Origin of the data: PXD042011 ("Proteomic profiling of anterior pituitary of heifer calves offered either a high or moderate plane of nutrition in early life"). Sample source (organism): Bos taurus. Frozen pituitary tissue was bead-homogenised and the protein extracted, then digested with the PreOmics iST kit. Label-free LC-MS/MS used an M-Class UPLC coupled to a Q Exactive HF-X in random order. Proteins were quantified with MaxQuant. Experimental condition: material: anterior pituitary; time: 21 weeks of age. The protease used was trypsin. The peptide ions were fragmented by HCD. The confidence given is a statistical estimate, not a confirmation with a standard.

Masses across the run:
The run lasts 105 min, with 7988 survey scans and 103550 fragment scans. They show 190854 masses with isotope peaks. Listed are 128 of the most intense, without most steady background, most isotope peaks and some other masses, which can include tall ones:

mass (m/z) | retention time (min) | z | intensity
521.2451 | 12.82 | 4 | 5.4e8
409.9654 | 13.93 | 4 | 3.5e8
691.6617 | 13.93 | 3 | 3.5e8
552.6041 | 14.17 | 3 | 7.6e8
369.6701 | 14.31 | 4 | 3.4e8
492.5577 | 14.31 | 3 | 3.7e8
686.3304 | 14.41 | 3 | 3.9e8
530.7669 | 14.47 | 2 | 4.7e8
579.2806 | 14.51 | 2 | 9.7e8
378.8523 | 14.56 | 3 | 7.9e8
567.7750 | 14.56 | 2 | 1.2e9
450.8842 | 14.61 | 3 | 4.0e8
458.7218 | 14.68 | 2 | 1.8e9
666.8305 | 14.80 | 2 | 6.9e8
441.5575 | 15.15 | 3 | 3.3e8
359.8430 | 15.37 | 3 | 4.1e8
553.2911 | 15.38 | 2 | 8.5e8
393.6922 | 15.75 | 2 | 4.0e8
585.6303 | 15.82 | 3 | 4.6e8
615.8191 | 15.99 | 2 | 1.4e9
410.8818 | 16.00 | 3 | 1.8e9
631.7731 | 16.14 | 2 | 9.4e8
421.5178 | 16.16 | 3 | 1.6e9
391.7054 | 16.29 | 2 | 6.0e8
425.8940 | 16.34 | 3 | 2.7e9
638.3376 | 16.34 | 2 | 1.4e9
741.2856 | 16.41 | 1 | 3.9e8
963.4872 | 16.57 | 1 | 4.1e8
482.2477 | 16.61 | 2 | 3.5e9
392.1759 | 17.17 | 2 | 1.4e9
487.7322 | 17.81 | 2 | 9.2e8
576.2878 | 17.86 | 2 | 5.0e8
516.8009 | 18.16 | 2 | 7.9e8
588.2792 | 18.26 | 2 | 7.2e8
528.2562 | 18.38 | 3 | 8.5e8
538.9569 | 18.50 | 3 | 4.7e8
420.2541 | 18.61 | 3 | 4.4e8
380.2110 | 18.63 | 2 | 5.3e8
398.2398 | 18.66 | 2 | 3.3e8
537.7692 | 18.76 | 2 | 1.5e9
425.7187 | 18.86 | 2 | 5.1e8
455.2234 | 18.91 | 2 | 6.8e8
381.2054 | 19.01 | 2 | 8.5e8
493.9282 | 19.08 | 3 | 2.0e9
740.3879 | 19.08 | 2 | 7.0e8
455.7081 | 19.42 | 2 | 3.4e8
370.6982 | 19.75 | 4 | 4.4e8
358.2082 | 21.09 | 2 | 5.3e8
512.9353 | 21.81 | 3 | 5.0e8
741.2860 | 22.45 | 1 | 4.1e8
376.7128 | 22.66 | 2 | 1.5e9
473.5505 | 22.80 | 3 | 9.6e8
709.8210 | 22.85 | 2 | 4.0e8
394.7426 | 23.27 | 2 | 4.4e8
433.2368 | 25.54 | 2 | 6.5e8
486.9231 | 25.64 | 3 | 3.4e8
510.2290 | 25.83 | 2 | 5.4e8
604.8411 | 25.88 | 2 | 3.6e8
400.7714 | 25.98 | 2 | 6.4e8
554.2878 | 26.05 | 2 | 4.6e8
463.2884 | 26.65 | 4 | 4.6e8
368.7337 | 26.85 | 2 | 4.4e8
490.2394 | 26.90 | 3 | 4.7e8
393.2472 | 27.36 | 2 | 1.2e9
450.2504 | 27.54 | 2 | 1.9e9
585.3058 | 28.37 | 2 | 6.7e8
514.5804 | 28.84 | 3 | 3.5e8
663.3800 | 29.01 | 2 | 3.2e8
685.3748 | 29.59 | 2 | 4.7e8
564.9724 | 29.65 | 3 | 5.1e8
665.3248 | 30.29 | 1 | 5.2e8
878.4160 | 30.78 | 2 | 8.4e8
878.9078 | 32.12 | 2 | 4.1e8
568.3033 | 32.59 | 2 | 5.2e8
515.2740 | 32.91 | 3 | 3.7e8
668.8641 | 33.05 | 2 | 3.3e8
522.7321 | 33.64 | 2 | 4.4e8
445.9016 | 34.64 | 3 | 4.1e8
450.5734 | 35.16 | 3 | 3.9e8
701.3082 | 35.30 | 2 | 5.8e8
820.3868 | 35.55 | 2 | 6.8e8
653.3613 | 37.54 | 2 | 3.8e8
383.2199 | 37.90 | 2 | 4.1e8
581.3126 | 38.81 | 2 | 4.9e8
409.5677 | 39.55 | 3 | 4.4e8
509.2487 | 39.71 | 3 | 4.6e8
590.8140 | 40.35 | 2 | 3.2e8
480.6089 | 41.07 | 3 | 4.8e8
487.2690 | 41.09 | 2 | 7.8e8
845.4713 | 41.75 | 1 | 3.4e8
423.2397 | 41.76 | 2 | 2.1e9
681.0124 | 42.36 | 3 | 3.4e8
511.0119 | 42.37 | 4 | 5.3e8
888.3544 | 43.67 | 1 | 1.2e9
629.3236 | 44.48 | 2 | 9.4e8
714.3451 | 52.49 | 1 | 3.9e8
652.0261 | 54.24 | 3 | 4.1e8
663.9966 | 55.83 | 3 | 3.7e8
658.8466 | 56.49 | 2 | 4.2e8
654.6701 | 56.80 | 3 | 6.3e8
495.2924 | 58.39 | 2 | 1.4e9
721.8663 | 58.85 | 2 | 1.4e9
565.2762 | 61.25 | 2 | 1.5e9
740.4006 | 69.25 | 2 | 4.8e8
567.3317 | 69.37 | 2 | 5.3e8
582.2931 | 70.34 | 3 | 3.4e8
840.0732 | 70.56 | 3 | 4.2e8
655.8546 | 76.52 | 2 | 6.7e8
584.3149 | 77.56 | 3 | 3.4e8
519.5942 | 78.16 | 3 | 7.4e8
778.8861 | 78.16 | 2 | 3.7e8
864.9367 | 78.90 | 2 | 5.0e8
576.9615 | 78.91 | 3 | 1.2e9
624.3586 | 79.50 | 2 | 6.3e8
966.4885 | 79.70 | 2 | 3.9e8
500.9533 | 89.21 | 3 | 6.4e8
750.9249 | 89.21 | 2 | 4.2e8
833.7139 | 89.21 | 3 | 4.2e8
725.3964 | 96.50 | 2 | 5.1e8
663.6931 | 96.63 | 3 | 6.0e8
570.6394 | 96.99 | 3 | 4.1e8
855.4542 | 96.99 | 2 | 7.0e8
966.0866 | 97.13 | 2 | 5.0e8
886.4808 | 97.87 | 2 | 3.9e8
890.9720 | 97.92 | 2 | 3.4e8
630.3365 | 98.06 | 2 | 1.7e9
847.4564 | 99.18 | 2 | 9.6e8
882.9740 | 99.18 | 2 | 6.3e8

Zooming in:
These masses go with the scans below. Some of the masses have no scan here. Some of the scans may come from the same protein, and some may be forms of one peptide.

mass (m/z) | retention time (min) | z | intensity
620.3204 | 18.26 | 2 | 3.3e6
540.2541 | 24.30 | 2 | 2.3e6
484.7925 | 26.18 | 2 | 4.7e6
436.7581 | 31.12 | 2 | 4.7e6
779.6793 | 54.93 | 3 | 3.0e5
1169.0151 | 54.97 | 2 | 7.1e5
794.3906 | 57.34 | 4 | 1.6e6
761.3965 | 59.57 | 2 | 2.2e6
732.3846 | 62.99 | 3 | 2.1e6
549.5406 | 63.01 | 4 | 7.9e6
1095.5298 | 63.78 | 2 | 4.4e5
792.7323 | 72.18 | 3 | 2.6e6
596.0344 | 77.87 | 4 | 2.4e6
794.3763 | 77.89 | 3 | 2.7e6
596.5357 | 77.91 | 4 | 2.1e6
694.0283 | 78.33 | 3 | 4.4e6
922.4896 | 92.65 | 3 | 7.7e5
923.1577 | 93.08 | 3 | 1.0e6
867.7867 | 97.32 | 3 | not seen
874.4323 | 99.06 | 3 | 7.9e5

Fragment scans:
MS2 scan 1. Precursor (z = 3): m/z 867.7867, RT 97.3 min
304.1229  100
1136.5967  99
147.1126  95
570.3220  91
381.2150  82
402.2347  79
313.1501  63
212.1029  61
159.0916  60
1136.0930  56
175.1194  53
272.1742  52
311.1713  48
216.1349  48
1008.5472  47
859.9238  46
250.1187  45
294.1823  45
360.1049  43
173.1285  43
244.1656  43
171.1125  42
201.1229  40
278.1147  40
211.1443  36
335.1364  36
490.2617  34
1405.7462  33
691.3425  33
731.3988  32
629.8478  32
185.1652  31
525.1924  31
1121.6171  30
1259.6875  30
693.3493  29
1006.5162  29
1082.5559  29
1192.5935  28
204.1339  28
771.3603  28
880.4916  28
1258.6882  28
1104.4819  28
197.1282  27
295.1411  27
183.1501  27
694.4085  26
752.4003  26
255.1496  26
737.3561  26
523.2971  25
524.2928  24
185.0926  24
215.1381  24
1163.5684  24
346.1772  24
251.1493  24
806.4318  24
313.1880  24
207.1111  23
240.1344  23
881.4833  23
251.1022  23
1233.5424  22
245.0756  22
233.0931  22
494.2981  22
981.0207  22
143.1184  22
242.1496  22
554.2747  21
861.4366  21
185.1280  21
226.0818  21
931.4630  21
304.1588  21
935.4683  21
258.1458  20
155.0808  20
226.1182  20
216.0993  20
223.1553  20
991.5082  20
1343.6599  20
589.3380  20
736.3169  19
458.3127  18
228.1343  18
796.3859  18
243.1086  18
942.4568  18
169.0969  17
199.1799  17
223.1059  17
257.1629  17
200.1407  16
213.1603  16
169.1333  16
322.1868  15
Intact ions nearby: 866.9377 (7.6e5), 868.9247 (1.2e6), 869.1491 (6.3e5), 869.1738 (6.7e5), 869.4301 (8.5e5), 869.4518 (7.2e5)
Suggested sequence: DSKPNVVNDNIFHIQWSLISFK 0.99
Annotation: 147.1126 y1 | 159.0916 W immonium | 294.1823 y2 | 311.1713 int PNV | 313.1501 b3-H2O | 313.1880 int SKP | 381.2150 y3 | 494.2981 y4 | 629.8478 y10++ | 694.4085 y6 | 861.4366 b15++ | 880.4916 y7 | 981.0207 y16++ | 991.5082 y8-NH3 | 1008.5472 y8 | 1121.6171 y9 | 1136.0930 y19++ | 1136.5967 y19++ M+1 | 1258.6882 y10 | 1259.6875 y10 M+1 | 1343.6599 b12 | 1405.7462 y11

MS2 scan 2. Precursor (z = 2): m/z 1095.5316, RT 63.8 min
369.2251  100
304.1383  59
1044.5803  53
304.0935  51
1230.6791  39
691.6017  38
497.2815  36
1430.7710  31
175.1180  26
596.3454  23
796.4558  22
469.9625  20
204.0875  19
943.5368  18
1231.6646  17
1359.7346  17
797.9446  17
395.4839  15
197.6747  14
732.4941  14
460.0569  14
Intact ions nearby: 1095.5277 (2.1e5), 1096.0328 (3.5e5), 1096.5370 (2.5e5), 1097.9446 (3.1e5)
Suggested sequence: AVDEDTEAESVTFTVVQPPR 0.99
Annotation: 175.1180 y1 | 369.2251 y3 | 497.2815 y4 | 596.3454 y5 | 796.4558 y7 | 943.5368 y8 | 1044.5803 y9 | 1230.6791 y11 | 1359.7346 y12 | 1430.7710 y13

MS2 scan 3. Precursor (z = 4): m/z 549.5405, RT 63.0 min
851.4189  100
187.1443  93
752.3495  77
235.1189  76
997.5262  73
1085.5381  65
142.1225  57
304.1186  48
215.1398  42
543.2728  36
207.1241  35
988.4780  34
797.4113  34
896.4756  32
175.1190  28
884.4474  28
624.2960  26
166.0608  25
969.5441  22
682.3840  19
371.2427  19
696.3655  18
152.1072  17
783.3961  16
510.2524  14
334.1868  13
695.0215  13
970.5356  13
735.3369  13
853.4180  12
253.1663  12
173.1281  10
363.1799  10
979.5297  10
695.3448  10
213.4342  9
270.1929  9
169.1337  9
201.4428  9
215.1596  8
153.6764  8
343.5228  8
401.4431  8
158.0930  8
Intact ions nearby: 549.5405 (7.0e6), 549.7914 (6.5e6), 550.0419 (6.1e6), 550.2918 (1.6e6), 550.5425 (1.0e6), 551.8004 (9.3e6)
Suggested sequence: ITLRPVDDSLPHVQNFGMR 0.99
Annotation: 158.0930 y1-NH3 | 175.1190 y1 | 187.1443 a2 | 207.1241 int PH-CO | 215.1398 b2 | 235.1189 int PH | 270.1929 int LR | 334.1868 int PHV | 363.1799 y3 | 371.2427 int TLR | 510.2524 y4 | 543.2728 y9++ | 624.2960 y5 | 735.3369 y6-NH3 | 752.3495 y6 | 851.4189 y7 | 979.5297 b9-H2O | 988.4780 y8 | 997.5262 b9 | 1085.5381 y9

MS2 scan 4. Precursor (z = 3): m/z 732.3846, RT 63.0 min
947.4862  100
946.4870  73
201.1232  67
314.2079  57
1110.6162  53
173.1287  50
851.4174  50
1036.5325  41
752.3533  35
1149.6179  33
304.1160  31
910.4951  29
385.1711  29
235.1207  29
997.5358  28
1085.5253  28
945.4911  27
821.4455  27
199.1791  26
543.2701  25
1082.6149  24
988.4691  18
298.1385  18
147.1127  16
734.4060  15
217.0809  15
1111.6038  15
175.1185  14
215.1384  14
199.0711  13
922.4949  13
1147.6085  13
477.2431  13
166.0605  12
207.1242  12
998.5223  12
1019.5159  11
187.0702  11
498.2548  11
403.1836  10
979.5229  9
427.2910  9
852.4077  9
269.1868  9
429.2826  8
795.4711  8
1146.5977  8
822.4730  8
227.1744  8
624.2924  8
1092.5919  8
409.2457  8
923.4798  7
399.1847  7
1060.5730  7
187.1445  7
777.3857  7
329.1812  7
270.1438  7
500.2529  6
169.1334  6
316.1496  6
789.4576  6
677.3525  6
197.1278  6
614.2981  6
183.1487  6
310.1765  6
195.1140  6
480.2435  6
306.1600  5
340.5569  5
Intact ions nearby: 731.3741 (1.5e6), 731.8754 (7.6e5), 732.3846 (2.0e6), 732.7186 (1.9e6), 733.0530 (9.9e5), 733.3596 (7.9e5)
Same neutral mass as scan 3, in a different charge state and at about the same time. Recurring here: scan 3's b9, y1, y5, y6, y7, y8, y9 and y9++.
Suggested sequence: ITLRPVDDSLPHVQNFGMR 0.99
Annotation: 175.1185 y1 | 187.1445 a2 | 197.1278 b2-H2O | 215.1384 b2 | 298.1385 int DSL-H2O | 306.1600 y2 | 316.1496 int DSL | 543.2701 y9++ | 624.2924 y5 | 752.3533 y6 | 795.4711 b7 | 851.4174 y7 | 910.4951 b8 | 945.4911 b17++ | 979.5229 b9-H2O | 988.4691 y8 | 997.5358 b9 | 1082.6149 a10 | 1085.5253 y9 | 1092.5919 b10-H2O | 1110.6162 b10

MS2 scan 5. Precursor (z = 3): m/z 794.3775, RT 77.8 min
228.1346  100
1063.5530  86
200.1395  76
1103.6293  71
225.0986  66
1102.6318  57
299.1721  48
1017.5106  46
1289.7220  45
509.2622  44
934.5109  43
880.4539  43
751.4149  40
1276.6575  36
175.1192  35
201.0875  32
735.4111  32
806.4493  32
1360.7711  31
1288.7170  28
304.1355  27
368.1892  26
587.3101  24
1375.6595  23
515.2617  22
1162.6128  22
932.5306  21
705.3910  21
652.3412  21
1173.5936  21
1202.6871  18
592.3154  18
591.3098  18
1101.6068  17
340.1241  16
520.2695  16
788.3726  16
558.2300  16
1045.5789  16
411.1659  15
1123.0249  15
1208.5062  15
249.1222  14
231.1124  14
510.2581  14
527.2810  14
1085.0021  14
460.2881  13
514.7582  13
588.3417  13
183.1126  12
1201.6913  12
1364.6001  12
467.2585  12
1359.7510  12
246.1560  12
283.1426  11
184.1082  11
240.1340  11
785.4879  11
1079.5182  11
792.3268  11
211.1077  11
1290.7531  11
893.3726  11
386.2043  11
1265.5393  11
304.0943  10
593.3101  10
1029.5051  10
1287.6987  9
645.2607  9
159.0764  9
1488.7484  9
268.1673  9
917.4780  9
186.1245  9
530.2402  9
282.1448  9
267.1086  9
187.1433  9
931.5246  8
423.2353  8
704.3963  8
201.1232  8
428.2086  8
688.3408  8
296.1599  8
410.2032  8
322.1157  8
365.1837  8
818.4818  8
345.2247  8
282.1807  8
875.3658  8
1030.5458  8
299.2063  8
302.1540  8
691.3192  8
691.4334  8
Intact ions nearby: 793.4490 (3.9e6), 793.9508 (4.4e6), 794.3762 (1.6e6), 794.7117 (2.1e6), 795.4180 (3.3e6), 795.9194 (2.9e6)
Suggested sequence: HSDAFSFTLSDGVHEVTQTFR 0.99
Annotation: 175.1192 y1 | 225.0986 b2 | 322.1157 b3-H2O | 340.1241 b3 | 411.1659 b4 | 423.2353 y3 | 509.2622 y8++ | 558.2300 b5 | 587.3101 y10++ | 645.2607 b6 | 652.3412 y5 | 688.3408 y12++ | 751.4149 y6 | 788.3726 prec-H2O+++ | 792.3268 b7 | 875.3658 b8-H2O | 880.4539 y7 | 893.3726 b8 | 1017.5106 y8 | 1173.5936 y10 | 1208.5062 b11 | 1265.5393 b12 | 1364.6001 b13 | 1375.6595 y12 | 1488.7484 y13
Probable second peptide in the scan: NLASVGLNLIASGGTAK [z=2] - 228.1346 b2 | 299.1721 b3 | 386.2043 b4 | 520.2695 y6 | 591.3098 y7 | 704.3963 y8 | 931.5246 y10

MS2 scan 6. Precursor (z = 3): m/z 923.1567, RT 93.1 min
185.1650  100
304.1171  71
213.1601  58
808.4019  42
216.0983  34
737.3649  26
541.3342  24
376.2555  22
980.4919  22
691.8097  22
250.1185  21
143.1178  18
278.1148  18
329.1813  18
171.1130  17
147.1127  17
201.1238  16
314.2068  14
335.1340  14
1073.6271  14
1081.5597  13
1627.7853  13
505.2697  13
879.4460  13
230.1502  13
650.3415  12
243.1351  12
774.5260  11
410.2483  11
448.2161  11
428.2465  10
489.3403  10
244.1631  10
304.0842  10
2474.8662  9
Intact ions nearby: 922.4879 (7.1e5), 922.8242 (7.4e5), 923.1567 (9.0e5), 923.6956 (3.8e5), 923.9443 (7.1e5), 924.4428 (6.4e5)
Suggested sequence: IVTNLGLQWLEYM[Oxidation]DGQATNLITKK with an M+2 precursor 0.85
Annotation: 147.1127 y1 | 185.1650 a2 | 213.1601 b2 | 314.2068 b3 | 329.1813 int TNL | 376.2555 y3 | 428.2465 b4 | 489.3403 y4 | 541.3342 b5 | 1073.6271 y10 | 1627.7853 y14

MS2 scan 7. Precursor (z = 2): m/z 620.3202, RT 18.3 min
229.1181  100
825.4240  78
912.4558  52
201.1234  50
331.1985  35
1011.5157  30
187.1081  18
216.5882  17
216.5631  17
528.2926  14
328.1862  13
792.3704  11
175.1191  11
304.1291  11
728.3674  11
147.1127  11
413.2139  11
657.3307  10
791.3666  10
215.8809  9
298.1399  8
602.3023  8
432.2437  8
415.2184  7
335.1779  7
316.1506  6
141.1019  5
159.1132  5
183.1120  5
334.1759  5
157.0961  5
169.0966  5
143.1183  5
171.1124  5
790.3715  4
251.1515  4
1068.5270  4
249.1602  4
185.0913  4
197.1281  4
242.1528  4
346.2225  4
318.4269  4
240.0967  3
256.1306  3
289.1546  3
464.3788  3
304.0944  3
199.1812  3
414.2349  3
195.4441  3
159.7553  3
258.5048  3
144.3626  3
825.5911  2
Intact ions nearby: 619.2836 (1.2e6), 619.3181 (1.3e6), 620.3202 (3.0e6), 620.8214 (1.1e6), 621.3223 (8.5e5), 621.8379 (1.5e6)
Suggested sequence: VEVSPAEAQGPR 0.99
Annotation: 141.1019 int PA-CO | 157.0961 int SP-CO | 159.1132 int VS-CO | 169.0966 int PA | 175.1191 y1 | 185.0913 int SP | 187.1081 int VS | 201.1234 a2 | 229.1181 b2 | 256.1306 int SPA | 298.1399 int PAE | 316.1506 int EVS | 328.1862 b3 | 413.2139 y8++ | 415.2184 b4 | 528.2926 y5 | 657.3307 y6 | 728.3674 y7 | 825.4240 y8 | 912.4558 y9 | 1011.5157 y10

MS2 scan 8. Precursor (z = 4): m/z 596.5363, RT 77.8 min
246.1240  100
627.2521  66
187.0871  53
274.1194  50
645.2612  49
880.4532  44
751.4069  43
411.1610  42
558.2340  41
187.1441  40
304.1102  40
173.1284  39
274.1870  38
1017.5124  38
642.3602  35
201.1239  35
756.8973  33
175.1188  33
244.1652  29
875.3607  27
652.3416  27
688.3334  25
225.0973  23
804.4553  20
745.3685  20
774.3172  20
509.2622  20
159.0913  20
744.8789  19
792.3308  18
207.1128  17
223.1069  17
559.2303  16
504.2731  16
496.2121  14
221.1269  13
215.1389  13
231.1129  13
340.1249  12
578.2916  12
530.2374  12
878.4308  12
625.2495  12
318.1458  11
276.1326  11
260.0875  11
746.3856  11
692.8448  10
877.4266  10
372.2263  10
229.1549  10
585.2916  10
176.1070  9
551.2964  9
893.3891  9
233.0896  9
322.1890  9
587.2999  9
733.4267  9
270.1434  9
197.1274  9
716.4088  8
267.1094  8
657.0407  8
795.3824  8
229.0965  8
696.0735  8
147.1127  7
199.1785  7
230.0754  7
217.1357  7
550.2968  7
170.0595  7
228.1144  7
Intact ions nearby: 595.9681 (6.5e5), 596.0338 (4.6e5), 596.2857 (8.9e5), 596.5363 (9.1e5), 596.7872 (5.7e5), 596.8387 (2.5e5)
Suggested sequence: HSDAFSFTLSDGVHEVTQTFR with an M+2 precursor 0.99
Annotation: 175.1188 y1 | 225.0973 b2 | 260.0875 int SDG | 322.1890 y2 | 340.1249 b3 | 411.1610 b4 | 509.2622 y8++ | 530.2374 a5 | 551.2964 y4 | 558.2340 b5 | 578.2916 y10-H2O++ | 587.2999 y10++ | 627.2521 b6-H2O | 645.2612 b6 | 652.3416 y5 | 688.3334 y12++ | 744.8789 y13++ | 751.4069 y6 | 774.3172 b7-H2O | 792.3308 b7 | 875.3607 b8-H2O | 880.4532 y7 | 893.3891 b8 | 1017.5124 y8

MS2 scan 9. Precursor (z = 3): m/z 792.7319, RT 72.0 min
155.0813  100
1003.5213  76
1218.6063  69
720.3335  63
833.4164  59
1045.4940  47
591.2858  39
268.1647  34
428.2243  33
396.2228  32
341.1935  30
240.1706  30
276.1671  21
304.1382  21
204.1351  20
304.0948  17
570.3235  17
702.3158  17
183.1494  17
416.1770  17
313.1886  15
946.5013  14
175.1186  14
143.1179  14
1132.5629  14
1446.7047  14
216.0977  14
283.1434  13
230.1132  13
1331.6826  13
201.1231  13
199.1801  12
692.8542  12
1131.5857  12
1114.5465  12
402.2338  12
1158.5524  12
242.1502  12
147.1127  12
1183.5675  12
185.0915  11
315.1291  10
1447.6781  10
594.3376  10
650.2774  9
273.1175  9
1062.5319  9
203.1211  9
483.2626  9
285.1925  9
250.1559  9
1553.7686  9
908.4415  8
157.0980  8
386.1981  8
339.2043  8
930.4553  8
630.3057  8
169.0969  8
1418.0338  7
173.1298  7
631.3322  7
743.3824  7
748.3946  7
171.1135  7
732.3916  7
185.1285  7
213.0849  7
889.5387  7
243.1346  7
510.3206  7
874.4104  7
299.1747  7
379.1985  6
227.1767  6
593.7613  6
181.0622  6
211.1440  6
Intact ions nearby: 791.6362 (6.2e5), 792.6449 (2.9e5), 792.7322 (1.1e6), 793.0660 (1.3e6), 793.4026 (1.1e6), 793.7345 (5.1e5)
Suggested sequence: GPIQSFTQADISQGLIEYSHGK 0.99
Annotation: 143.1179 int GL-CO | 147.1127 y1 | 155.0813 b2 | 171.1135 int GL | 173.1298 int IS-CO | 183.1494 int PI-CO | 199.1801 int LI-CO | 201.1231 int IS | 204.1351 y2 | 211.1440 int PI | 216.0977 int QS | 227.1767 int LI | 230.1132 int TQ | 240.1706 a3 | 242.1502 int IQ | 243.1346 int IE | 250.1559 b3-H2O | 268.1647 b3 | 273.1175 int SQG | 315.1291 int QAD | 339.2043 int PIQ | 341.1935 y3 | 379.1985 b4-NH3 | 396.2228 b4 | 416.1770 int TQAD | 428.2243 y4 | 483.2626 b5 | 591.2858 y5 | 702.3158 y6-H2O | 720.3335 y6 | 833.4164 y7 | 930.4553 b9 | 946.5013 y8 | 1003.5213 y9 | 1045.4940 b10 | 1114.5465 y10-NH3 | 1131.5857 y10 | 1218.6063 y11 | 1331.6826 y12 | 1446.7047 y13

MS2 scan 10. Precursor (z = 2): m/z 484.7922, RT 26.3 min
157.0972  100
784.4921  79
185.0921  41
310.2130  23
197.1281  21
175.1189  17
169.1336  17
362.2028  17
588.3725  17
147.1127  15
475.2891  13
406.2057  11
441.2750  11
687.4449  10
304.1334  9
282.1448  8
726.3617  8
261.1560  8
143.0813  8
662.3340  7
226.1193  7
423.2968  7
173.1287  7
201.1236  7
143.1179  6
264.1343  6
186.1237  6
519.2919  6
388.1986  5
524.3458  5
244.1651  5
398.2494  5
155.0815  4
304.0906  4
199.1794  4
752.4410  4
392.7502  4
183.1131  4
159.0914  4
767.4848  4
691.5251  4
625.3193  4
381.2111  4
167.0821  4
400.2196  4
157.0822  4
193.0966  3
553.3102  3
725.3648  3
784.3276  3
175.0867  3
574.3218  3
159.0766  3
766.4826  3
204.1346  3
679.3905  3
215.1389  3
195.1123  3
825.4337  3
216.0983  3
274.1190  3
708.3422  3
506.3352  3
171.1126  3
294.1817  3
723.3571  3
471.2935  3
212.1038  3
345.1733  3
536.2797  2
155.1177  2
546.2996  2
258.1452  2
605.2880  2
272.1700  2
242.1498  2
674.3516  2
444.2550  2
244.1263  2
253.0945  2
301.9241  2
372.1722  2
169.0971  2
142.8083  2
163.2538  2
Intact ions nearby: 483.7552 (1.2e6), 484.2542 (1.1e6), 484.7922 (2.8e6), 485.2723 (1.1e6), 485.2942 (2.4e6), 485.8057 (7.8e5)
Suggested sequence: SPPVIITNK 0.99
Annotation: 147.1127 y1 | 157.0972 a2 | 167.0821 b2-H2O | 169.1336 int PV-CO | 185.0921 b2 | 195.1123 int PP | 197.1281 int PV | 215.1389 int IT | 216.0983 int TN | 244.1263 y2-NH3 | 261.1560 y2 | 264.1343 b3-H2O | 282.1448 b3 | 294.1817 int PPV | 310.2130 int PVI | 345.1733 y3-NH3 | 362.2028 y3 | 381.2111 b4 | 392.7502 y7++ | 423.2968 int PVII | 441.2750 y8++ | 475.2891 y4 | 524.3458 int PVIIT | 588.3725 y5 | 687.4449 y6 | 766.4826 y7-H2O | 784.4921 y7

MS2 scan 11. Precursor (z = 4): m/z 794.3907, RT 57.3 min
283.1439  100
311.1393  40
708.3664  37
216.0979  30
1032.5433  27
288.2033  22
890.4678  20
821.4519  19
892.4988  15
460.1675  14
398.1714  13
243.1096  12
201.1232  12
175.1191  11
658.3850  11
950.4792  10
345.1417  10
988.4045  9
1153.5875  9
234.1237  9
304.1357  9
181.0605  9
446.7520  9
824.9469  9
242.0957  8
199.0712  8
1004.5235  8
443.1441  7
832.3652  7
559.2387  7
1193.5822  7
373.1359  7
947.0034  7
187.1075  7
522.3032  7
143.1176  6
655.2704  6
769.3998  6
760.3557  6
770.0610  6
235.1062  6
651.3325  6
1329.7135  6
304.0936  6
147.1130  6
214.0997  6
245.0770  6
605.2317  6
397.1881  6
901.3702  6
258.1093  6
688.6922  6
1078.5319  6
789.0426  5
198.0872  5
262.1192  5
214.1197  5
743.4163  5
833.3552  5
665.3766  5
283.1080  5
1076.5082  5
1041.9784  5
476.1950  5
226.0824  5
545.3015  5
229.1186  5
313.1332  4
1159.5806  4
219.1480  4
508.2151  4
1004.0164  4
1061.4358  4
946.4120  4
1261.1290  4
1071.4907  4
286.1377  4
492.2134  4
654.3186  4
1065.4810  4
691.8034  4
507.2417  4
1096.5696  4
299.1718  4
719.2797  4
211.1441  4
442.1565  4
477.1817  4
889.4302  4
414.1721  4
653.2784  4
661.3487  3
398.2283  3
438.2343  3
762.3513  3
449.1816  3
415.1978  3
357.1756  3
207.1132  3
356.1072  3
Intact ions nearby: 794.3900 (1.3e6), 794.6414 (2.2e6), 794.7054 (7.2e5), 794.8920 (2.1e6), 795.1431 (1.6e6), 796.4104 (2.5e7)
Suggested sequence: YFSQEDVNQGNIMYRPPTAAPHLQEIR 0.99
Annotation: 175.1191 y1 | 198.0872 int SQ-H2O | 207.1132 int FS-CO | 214.1197 int VN | 216.0979 int SQ | 235.1062 int FS | 243.1096 int NQ | 245.0770 int ED | 258.1093 int QE | 283.1439 a2 | 288.2033 y2 | 311.1393 b2 | 345.1417 int SQE | 373.1359 int QED | 398.1714 b3 | 398.2283 y6++ | 414.1721 int NQGN | 438.2343 y7-NH3++ | 446.7520 y7++ | 460.1675 int SQED | 508.2151 b4-H2O | 545.3015 y4 | 655.2704 b5 | 658.3850 y5 | 665.3766 y12++ | 688.6922 y18+++ | 743.4163 y13++ | 769.3998 y20+++ | 824.9469 y14++ | 890.4678 y15++ | 892.4988 y7 | 947.0034 y16++ | 1004.0164 y17++ | 1004.5235 y17++ M+1 | 1032.5433 y18++ | 1096.5696 y19++ | 1153.5875 y20++ | 1329.7135 y12

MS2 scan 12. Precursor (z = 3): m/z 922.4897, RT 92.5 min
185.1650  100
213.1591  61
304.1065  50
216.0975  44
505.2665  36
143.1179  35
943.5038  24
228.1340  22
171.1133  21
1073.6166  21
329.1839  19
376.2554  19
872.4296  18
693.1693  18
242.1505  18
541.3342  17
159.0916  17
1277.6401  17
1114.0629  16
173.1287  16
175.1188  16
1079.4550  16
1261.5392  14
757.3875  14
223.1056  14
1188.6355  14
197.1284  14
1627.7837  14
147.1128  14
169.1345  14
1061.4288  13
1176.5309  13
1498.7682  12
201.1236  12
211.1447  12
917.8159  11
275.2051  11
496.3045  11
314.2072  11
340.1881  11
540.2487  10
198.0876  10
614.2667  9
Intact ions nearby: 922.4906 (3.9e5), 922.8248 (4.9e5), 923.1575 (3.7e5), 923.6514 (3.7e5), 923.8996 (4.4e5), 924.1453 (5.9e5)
Suggested sequence: IVTNLGLQWLEYM[Oxidation]DGQATNLITKK 0.90
Annotation: 147.1128 y1 | 159.0916 W immonium | 185.1650 a2 | 213.1591 b2 | 275.2051 y2 | 314.2072 b3 | 329.1839 int TNL | 376.2554 y3 | 541.3342 b5 | 1073.6166 y10 | 1188.6355 y11 | 1498.7682 y13 | 1627.7837 y14

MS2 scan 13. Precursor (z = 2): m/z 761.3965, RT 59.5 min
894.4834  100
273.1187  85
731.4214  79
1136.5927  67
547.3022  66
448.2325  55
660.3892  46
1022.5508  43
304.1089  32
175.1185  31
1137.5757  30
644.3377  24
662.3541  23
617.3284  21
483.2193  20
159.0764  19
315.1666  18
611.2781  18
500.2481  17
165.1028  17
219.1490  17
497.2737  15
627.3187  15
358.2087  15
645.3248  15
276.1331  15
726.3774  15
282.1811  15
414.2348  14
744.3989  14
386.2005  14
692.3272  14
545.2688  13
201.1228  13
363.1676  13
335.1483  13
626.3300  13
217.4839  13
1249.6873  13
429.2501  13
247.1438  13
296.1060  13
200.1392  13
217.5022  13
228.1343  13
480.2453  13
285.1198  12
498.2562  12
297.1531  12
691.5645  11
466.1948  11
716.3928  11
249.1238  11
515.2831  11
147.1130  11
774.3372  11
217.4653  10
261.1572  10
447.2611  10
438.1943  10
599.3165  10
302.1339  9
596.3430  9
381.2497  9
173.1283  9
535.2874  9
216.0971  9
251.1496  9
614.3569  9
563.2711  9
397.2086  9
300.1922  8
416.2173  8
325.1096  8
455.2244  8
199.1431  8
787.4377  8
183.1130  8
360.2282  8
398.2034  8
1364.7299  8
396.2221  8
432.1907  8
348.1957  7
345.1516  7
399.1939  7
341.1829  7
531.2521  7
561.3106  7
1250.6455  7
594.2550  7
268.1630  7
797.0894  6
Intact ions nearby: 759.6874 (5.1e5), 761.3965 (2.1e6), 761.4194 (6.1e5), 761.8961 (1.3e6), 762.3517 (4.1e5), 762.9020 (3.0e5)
Suggested sequence: TGNLNQYAIVLC[Carbamidomethyl]R 0.99
Annotation: 159.0764 b2 | 175.1185 y1 | 200.1392 int NL-CO | 228.1343 int NL | 273.1187 b3 | 335.1483 y2 | 358.2087 a4 | 363.1676 int QYA | 386.2005 b4 | 447.2611 int YAIV | 448.2325 y3 | 483.2193 b5-NH3 | 500.2481 b5 | 547.3022 y4 | 611.2781 b6-NH3 | 660.3892 y5 | 731.4214 y6 | 774.3372 b7-NH3 | 894.4834 y7 | 1022.5508 y8 | 1136.5927 y9 | 1249.6873 y10

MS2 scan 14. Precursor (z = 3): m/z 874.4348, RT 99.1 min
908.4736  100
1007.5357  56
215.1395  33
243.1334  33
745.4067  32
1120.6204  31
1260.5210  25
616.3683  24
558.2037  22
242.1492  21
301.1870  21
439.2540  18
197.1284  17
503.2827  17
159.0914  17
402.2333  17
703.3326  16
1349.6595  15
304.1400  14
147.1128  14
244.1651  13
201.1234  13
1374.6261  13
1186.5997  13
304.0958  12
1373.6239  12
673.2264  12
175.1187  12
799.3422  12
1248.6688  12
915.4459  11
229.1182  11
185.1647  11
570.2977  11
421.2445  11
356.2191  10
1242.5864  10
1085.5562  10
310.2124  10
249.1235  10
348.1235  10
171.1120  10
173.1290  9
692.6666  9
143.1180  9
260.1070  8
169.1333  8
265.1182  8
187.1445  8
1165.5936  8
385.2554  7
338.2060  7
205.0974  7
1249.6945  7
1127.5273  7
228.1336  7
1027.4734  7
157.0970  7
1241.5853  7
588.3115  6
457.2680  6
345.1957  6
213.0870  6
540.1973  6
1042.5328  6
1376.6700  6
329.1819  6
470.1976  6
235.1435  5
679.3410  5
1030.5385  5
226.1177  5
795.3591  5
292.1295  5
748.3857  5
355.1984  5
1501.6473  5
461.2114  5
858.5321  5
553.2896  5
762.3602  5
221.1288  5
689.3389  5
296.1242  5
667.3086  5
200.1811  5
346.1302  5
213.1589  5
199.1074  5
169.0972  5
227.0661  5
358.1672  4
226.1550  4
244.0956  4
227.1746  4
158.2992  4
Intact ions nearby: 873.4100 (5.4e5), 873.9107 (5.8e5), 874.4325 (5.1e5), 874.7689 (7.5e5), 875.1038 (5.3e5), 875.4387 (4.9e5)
Suggested sequence: ELLTMDPDTEDLQLVYEITTGPK 0.99
Annotation: 147.1128 y1 | 185.1647 int LV-CO | 201.1234 int DL-CO | 213.0870 int DP | 213.1589 int LV | 215.1395 a2 | 226.1550 y2-H2O | 227.1746 int LL | 229.1182 int DL | 242.1492 int LQ | 243.1334 b2 | 244.1651 y2 | 301.1870 y3 | 338.2060 b3-H2O | 348.1235 int TMD | 356.2191 b3 | 402.2333 y4 | 439.2540 b4-H2O | 457.2680 b4 | 503.2827 y5 | 558.2037 int PDTED | 570.2977 b5-H2O | 588.3115 b5 | 616.3683 y6 | 703.3326 b6 | 745.4067 y7 | 908.4736 y8 | 1007.5357 y9 | 1120.6204 y10 | 1248.6688 y11 | 1260.5210 b11 | 1373.6239 b12 | 1374.6261 b12 M+1 | 1501.6473 b13

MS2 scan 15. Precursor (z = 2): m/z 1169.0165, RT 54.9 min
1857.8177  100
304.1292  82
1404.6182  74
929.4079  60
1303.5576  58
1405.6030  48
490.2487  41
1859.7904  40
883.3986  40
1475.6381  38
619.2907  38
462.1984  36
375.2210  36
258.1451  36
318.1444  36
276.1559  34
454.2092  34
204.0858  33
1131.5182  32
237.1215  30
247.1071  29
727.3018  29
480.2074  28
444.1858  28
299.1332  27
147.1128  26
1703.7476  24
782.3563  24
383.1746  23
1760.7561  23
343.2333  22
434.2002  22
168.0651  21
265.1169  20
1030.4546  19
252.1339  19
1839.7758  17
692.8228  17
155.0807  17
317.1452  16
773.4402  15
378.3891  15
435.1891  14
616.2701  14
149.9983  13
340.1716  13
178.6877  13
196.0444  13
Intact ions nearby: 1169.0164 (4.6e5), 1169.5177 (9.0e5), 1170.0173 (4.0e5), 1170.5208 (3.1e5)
Suggested sequence: YTAGSPGPMATGDTFTYEDVEK 0.99
Annotation: 147.1128 y1 | 155.0807 int PG | 237.1215 a2 | 247.1071 b2-H2O | 252.1339 int PGP | 258.1451 y2-H2O | 265.1169 b2 | 276.1559 y2 | 299.1332 int GSPG | 304.1292 int MAT | 317.1452 int TAGS | 318.1444 b3-H2O | 375.2210 y3 | 383.1746 int PGPM | 454.2092 int PGPMA | 462.1984 b5-H2O | 480.2074 b5 | 490.2487 y4 | 616.2701 b7-H2O | 619.2907 y5 | 782.3563 y6 | 883.3986 y7 | 929.4079 y17++ | 1030.4546 y8 | 1131.5182 y9 | 1303.5576 y11 | 1404.6182 y12 | 1475.6381 y13 | 1703.7476 y15 | 1760.7561 y16 | 1839.7758 y17-H2O | 1857.8177 y17

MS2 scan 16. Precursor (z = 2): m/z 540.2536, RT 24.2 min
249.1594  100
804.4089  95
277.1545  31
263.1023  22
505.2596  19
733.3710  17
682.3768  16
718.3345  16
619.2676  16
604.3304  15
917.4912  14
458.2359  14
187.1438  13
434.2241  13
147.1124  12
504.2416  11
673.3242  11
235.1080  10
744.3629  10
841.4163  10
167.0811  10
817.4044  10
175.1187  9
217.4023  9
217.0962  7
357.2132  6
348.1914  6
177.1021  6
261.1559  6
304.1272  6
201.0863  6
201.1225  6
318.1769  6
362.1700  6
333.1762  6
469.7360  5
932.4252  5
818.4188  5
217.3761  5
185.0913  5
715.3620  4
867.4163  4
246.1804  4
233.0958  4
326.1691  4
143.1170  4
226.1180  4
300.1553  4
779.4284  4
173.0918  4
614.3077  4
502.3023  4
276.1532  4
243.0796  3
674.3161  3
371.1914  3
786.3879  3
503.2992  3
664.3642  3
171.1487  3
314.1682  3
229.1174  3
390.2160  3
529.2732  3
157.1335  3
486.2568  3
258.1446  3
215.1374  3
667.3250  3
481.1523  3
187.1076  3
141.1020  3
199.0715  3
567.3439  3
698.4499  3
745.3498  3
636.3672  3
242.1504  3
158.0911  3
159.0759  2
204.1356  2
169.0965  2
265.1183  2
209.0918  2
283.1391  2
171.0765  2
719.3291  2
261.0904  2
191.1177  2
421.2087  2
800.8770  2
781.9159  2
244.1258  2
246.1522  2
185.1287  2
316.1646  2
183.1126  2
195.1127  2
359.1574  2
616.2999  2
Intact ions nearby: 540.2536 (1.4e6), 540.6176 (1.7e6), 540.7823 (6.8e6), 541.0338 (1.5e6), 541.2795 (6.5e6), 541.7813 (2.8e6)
Suggested sequence: FDVVDGEGNK 0.99
Annotation: 147.1124 y1 | 235.1080 a2 | 244.1258 y2-NH3 | 261.1559 y2 | 263.1023 b2 | 318.1769 y3 | 362.1700 b3 | 504.2416 y5 | 619.2676 y6 | 718.3345 y7 | 817.4044 y8 | 932.4252 y9
Probable second peptide in the scan: YLAEVATGEK [z=2] - 276.1532 y2 | 277.1545 b2 | 333.1762 y3 | 348.1914 b3 | 434.2241 y4 | 505.2596 y5 | 604.3304 y6 | 733.3710 y7 | 804.4089 y8 | 917.4912 y9

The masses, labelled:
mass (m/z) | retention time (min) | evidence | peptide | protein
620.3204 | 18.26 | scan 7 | VEVSPAEAQGPR | FRAS1
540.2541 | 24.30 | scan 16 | FDVVDGEGNK | FRAS1
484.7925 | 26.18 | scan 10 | SPPVIITNK | FRAS1
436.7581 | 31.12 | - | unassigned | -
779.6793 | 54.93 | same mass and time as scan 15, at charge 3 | YTAGSPGPMATGDTFTYEDVEK | FRAS1
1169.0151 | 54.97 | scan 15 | YTAGSPGPMATGDTFTYEDVEK | FRAS1
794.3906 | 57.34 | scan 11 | YFSQEDVNQGNIMYRPPTAAPHLQEIR | FRAS1
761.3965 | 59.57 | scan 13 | TGNLNQYAIVLC[Carbamidomethyl]R | FRAS1
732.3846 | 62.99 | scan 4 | ITLRPVDDSLPHVQNFGMR | FRAS1
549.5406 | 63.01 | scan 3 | ITLRPVDDSLPHVQNFGMR | FRAS1
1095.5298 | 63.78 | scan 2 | AVDEDTEAESVTFTVVQPPR | FRAS1
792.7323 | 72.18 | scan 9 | GPIQSFTQADISQGLIEYSHGK | FRAS1
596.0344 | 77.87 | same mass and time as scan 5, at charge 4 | HSDAFSFTLSDGVHEVTQTFR | FRAS1
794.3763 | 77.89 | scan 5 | HSDAFSFTLSDGVHEVTQTFR | FRAS1
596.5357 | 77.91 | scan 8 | HSDAFSFTLSDGVHEVTQTFR with an M+2 precursor | FRAS1
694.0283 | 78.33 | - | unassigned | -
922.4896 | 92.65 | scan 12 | IVTNLGLQWLEYM[Oxidation]DGQATNLITKK | FRAS1
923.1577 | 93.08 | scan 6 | IVTNLGLQWLEYM[Oxidation]DGQATNLITKK with an M+2 precursor | FRAS1
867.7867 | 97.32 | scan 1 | DSKPNVVNDNIFHIQWSLISFK | FRAS1
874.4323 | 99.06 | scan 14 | ELLTMDPDTEDLQLVYEITTGPK | FRAS1

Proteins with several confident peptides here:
- Scans 1, 2, 3, 4, 5, 6, 7, 8, 9, 10, 11, 12, 13, 14, 15 and 16: 13 peptides of Fraser extracellular matrix complex subunit 1 (FRAS1, F1N740). These scans cover residues 1526-1552, 1644-1665, 1699-1710, 2140-2161, 2172-2181, 2196-2204, 2280-2319, 2335-2354, 2440-2486, 2535-2556 and 2576-2588 of its 4010 residues.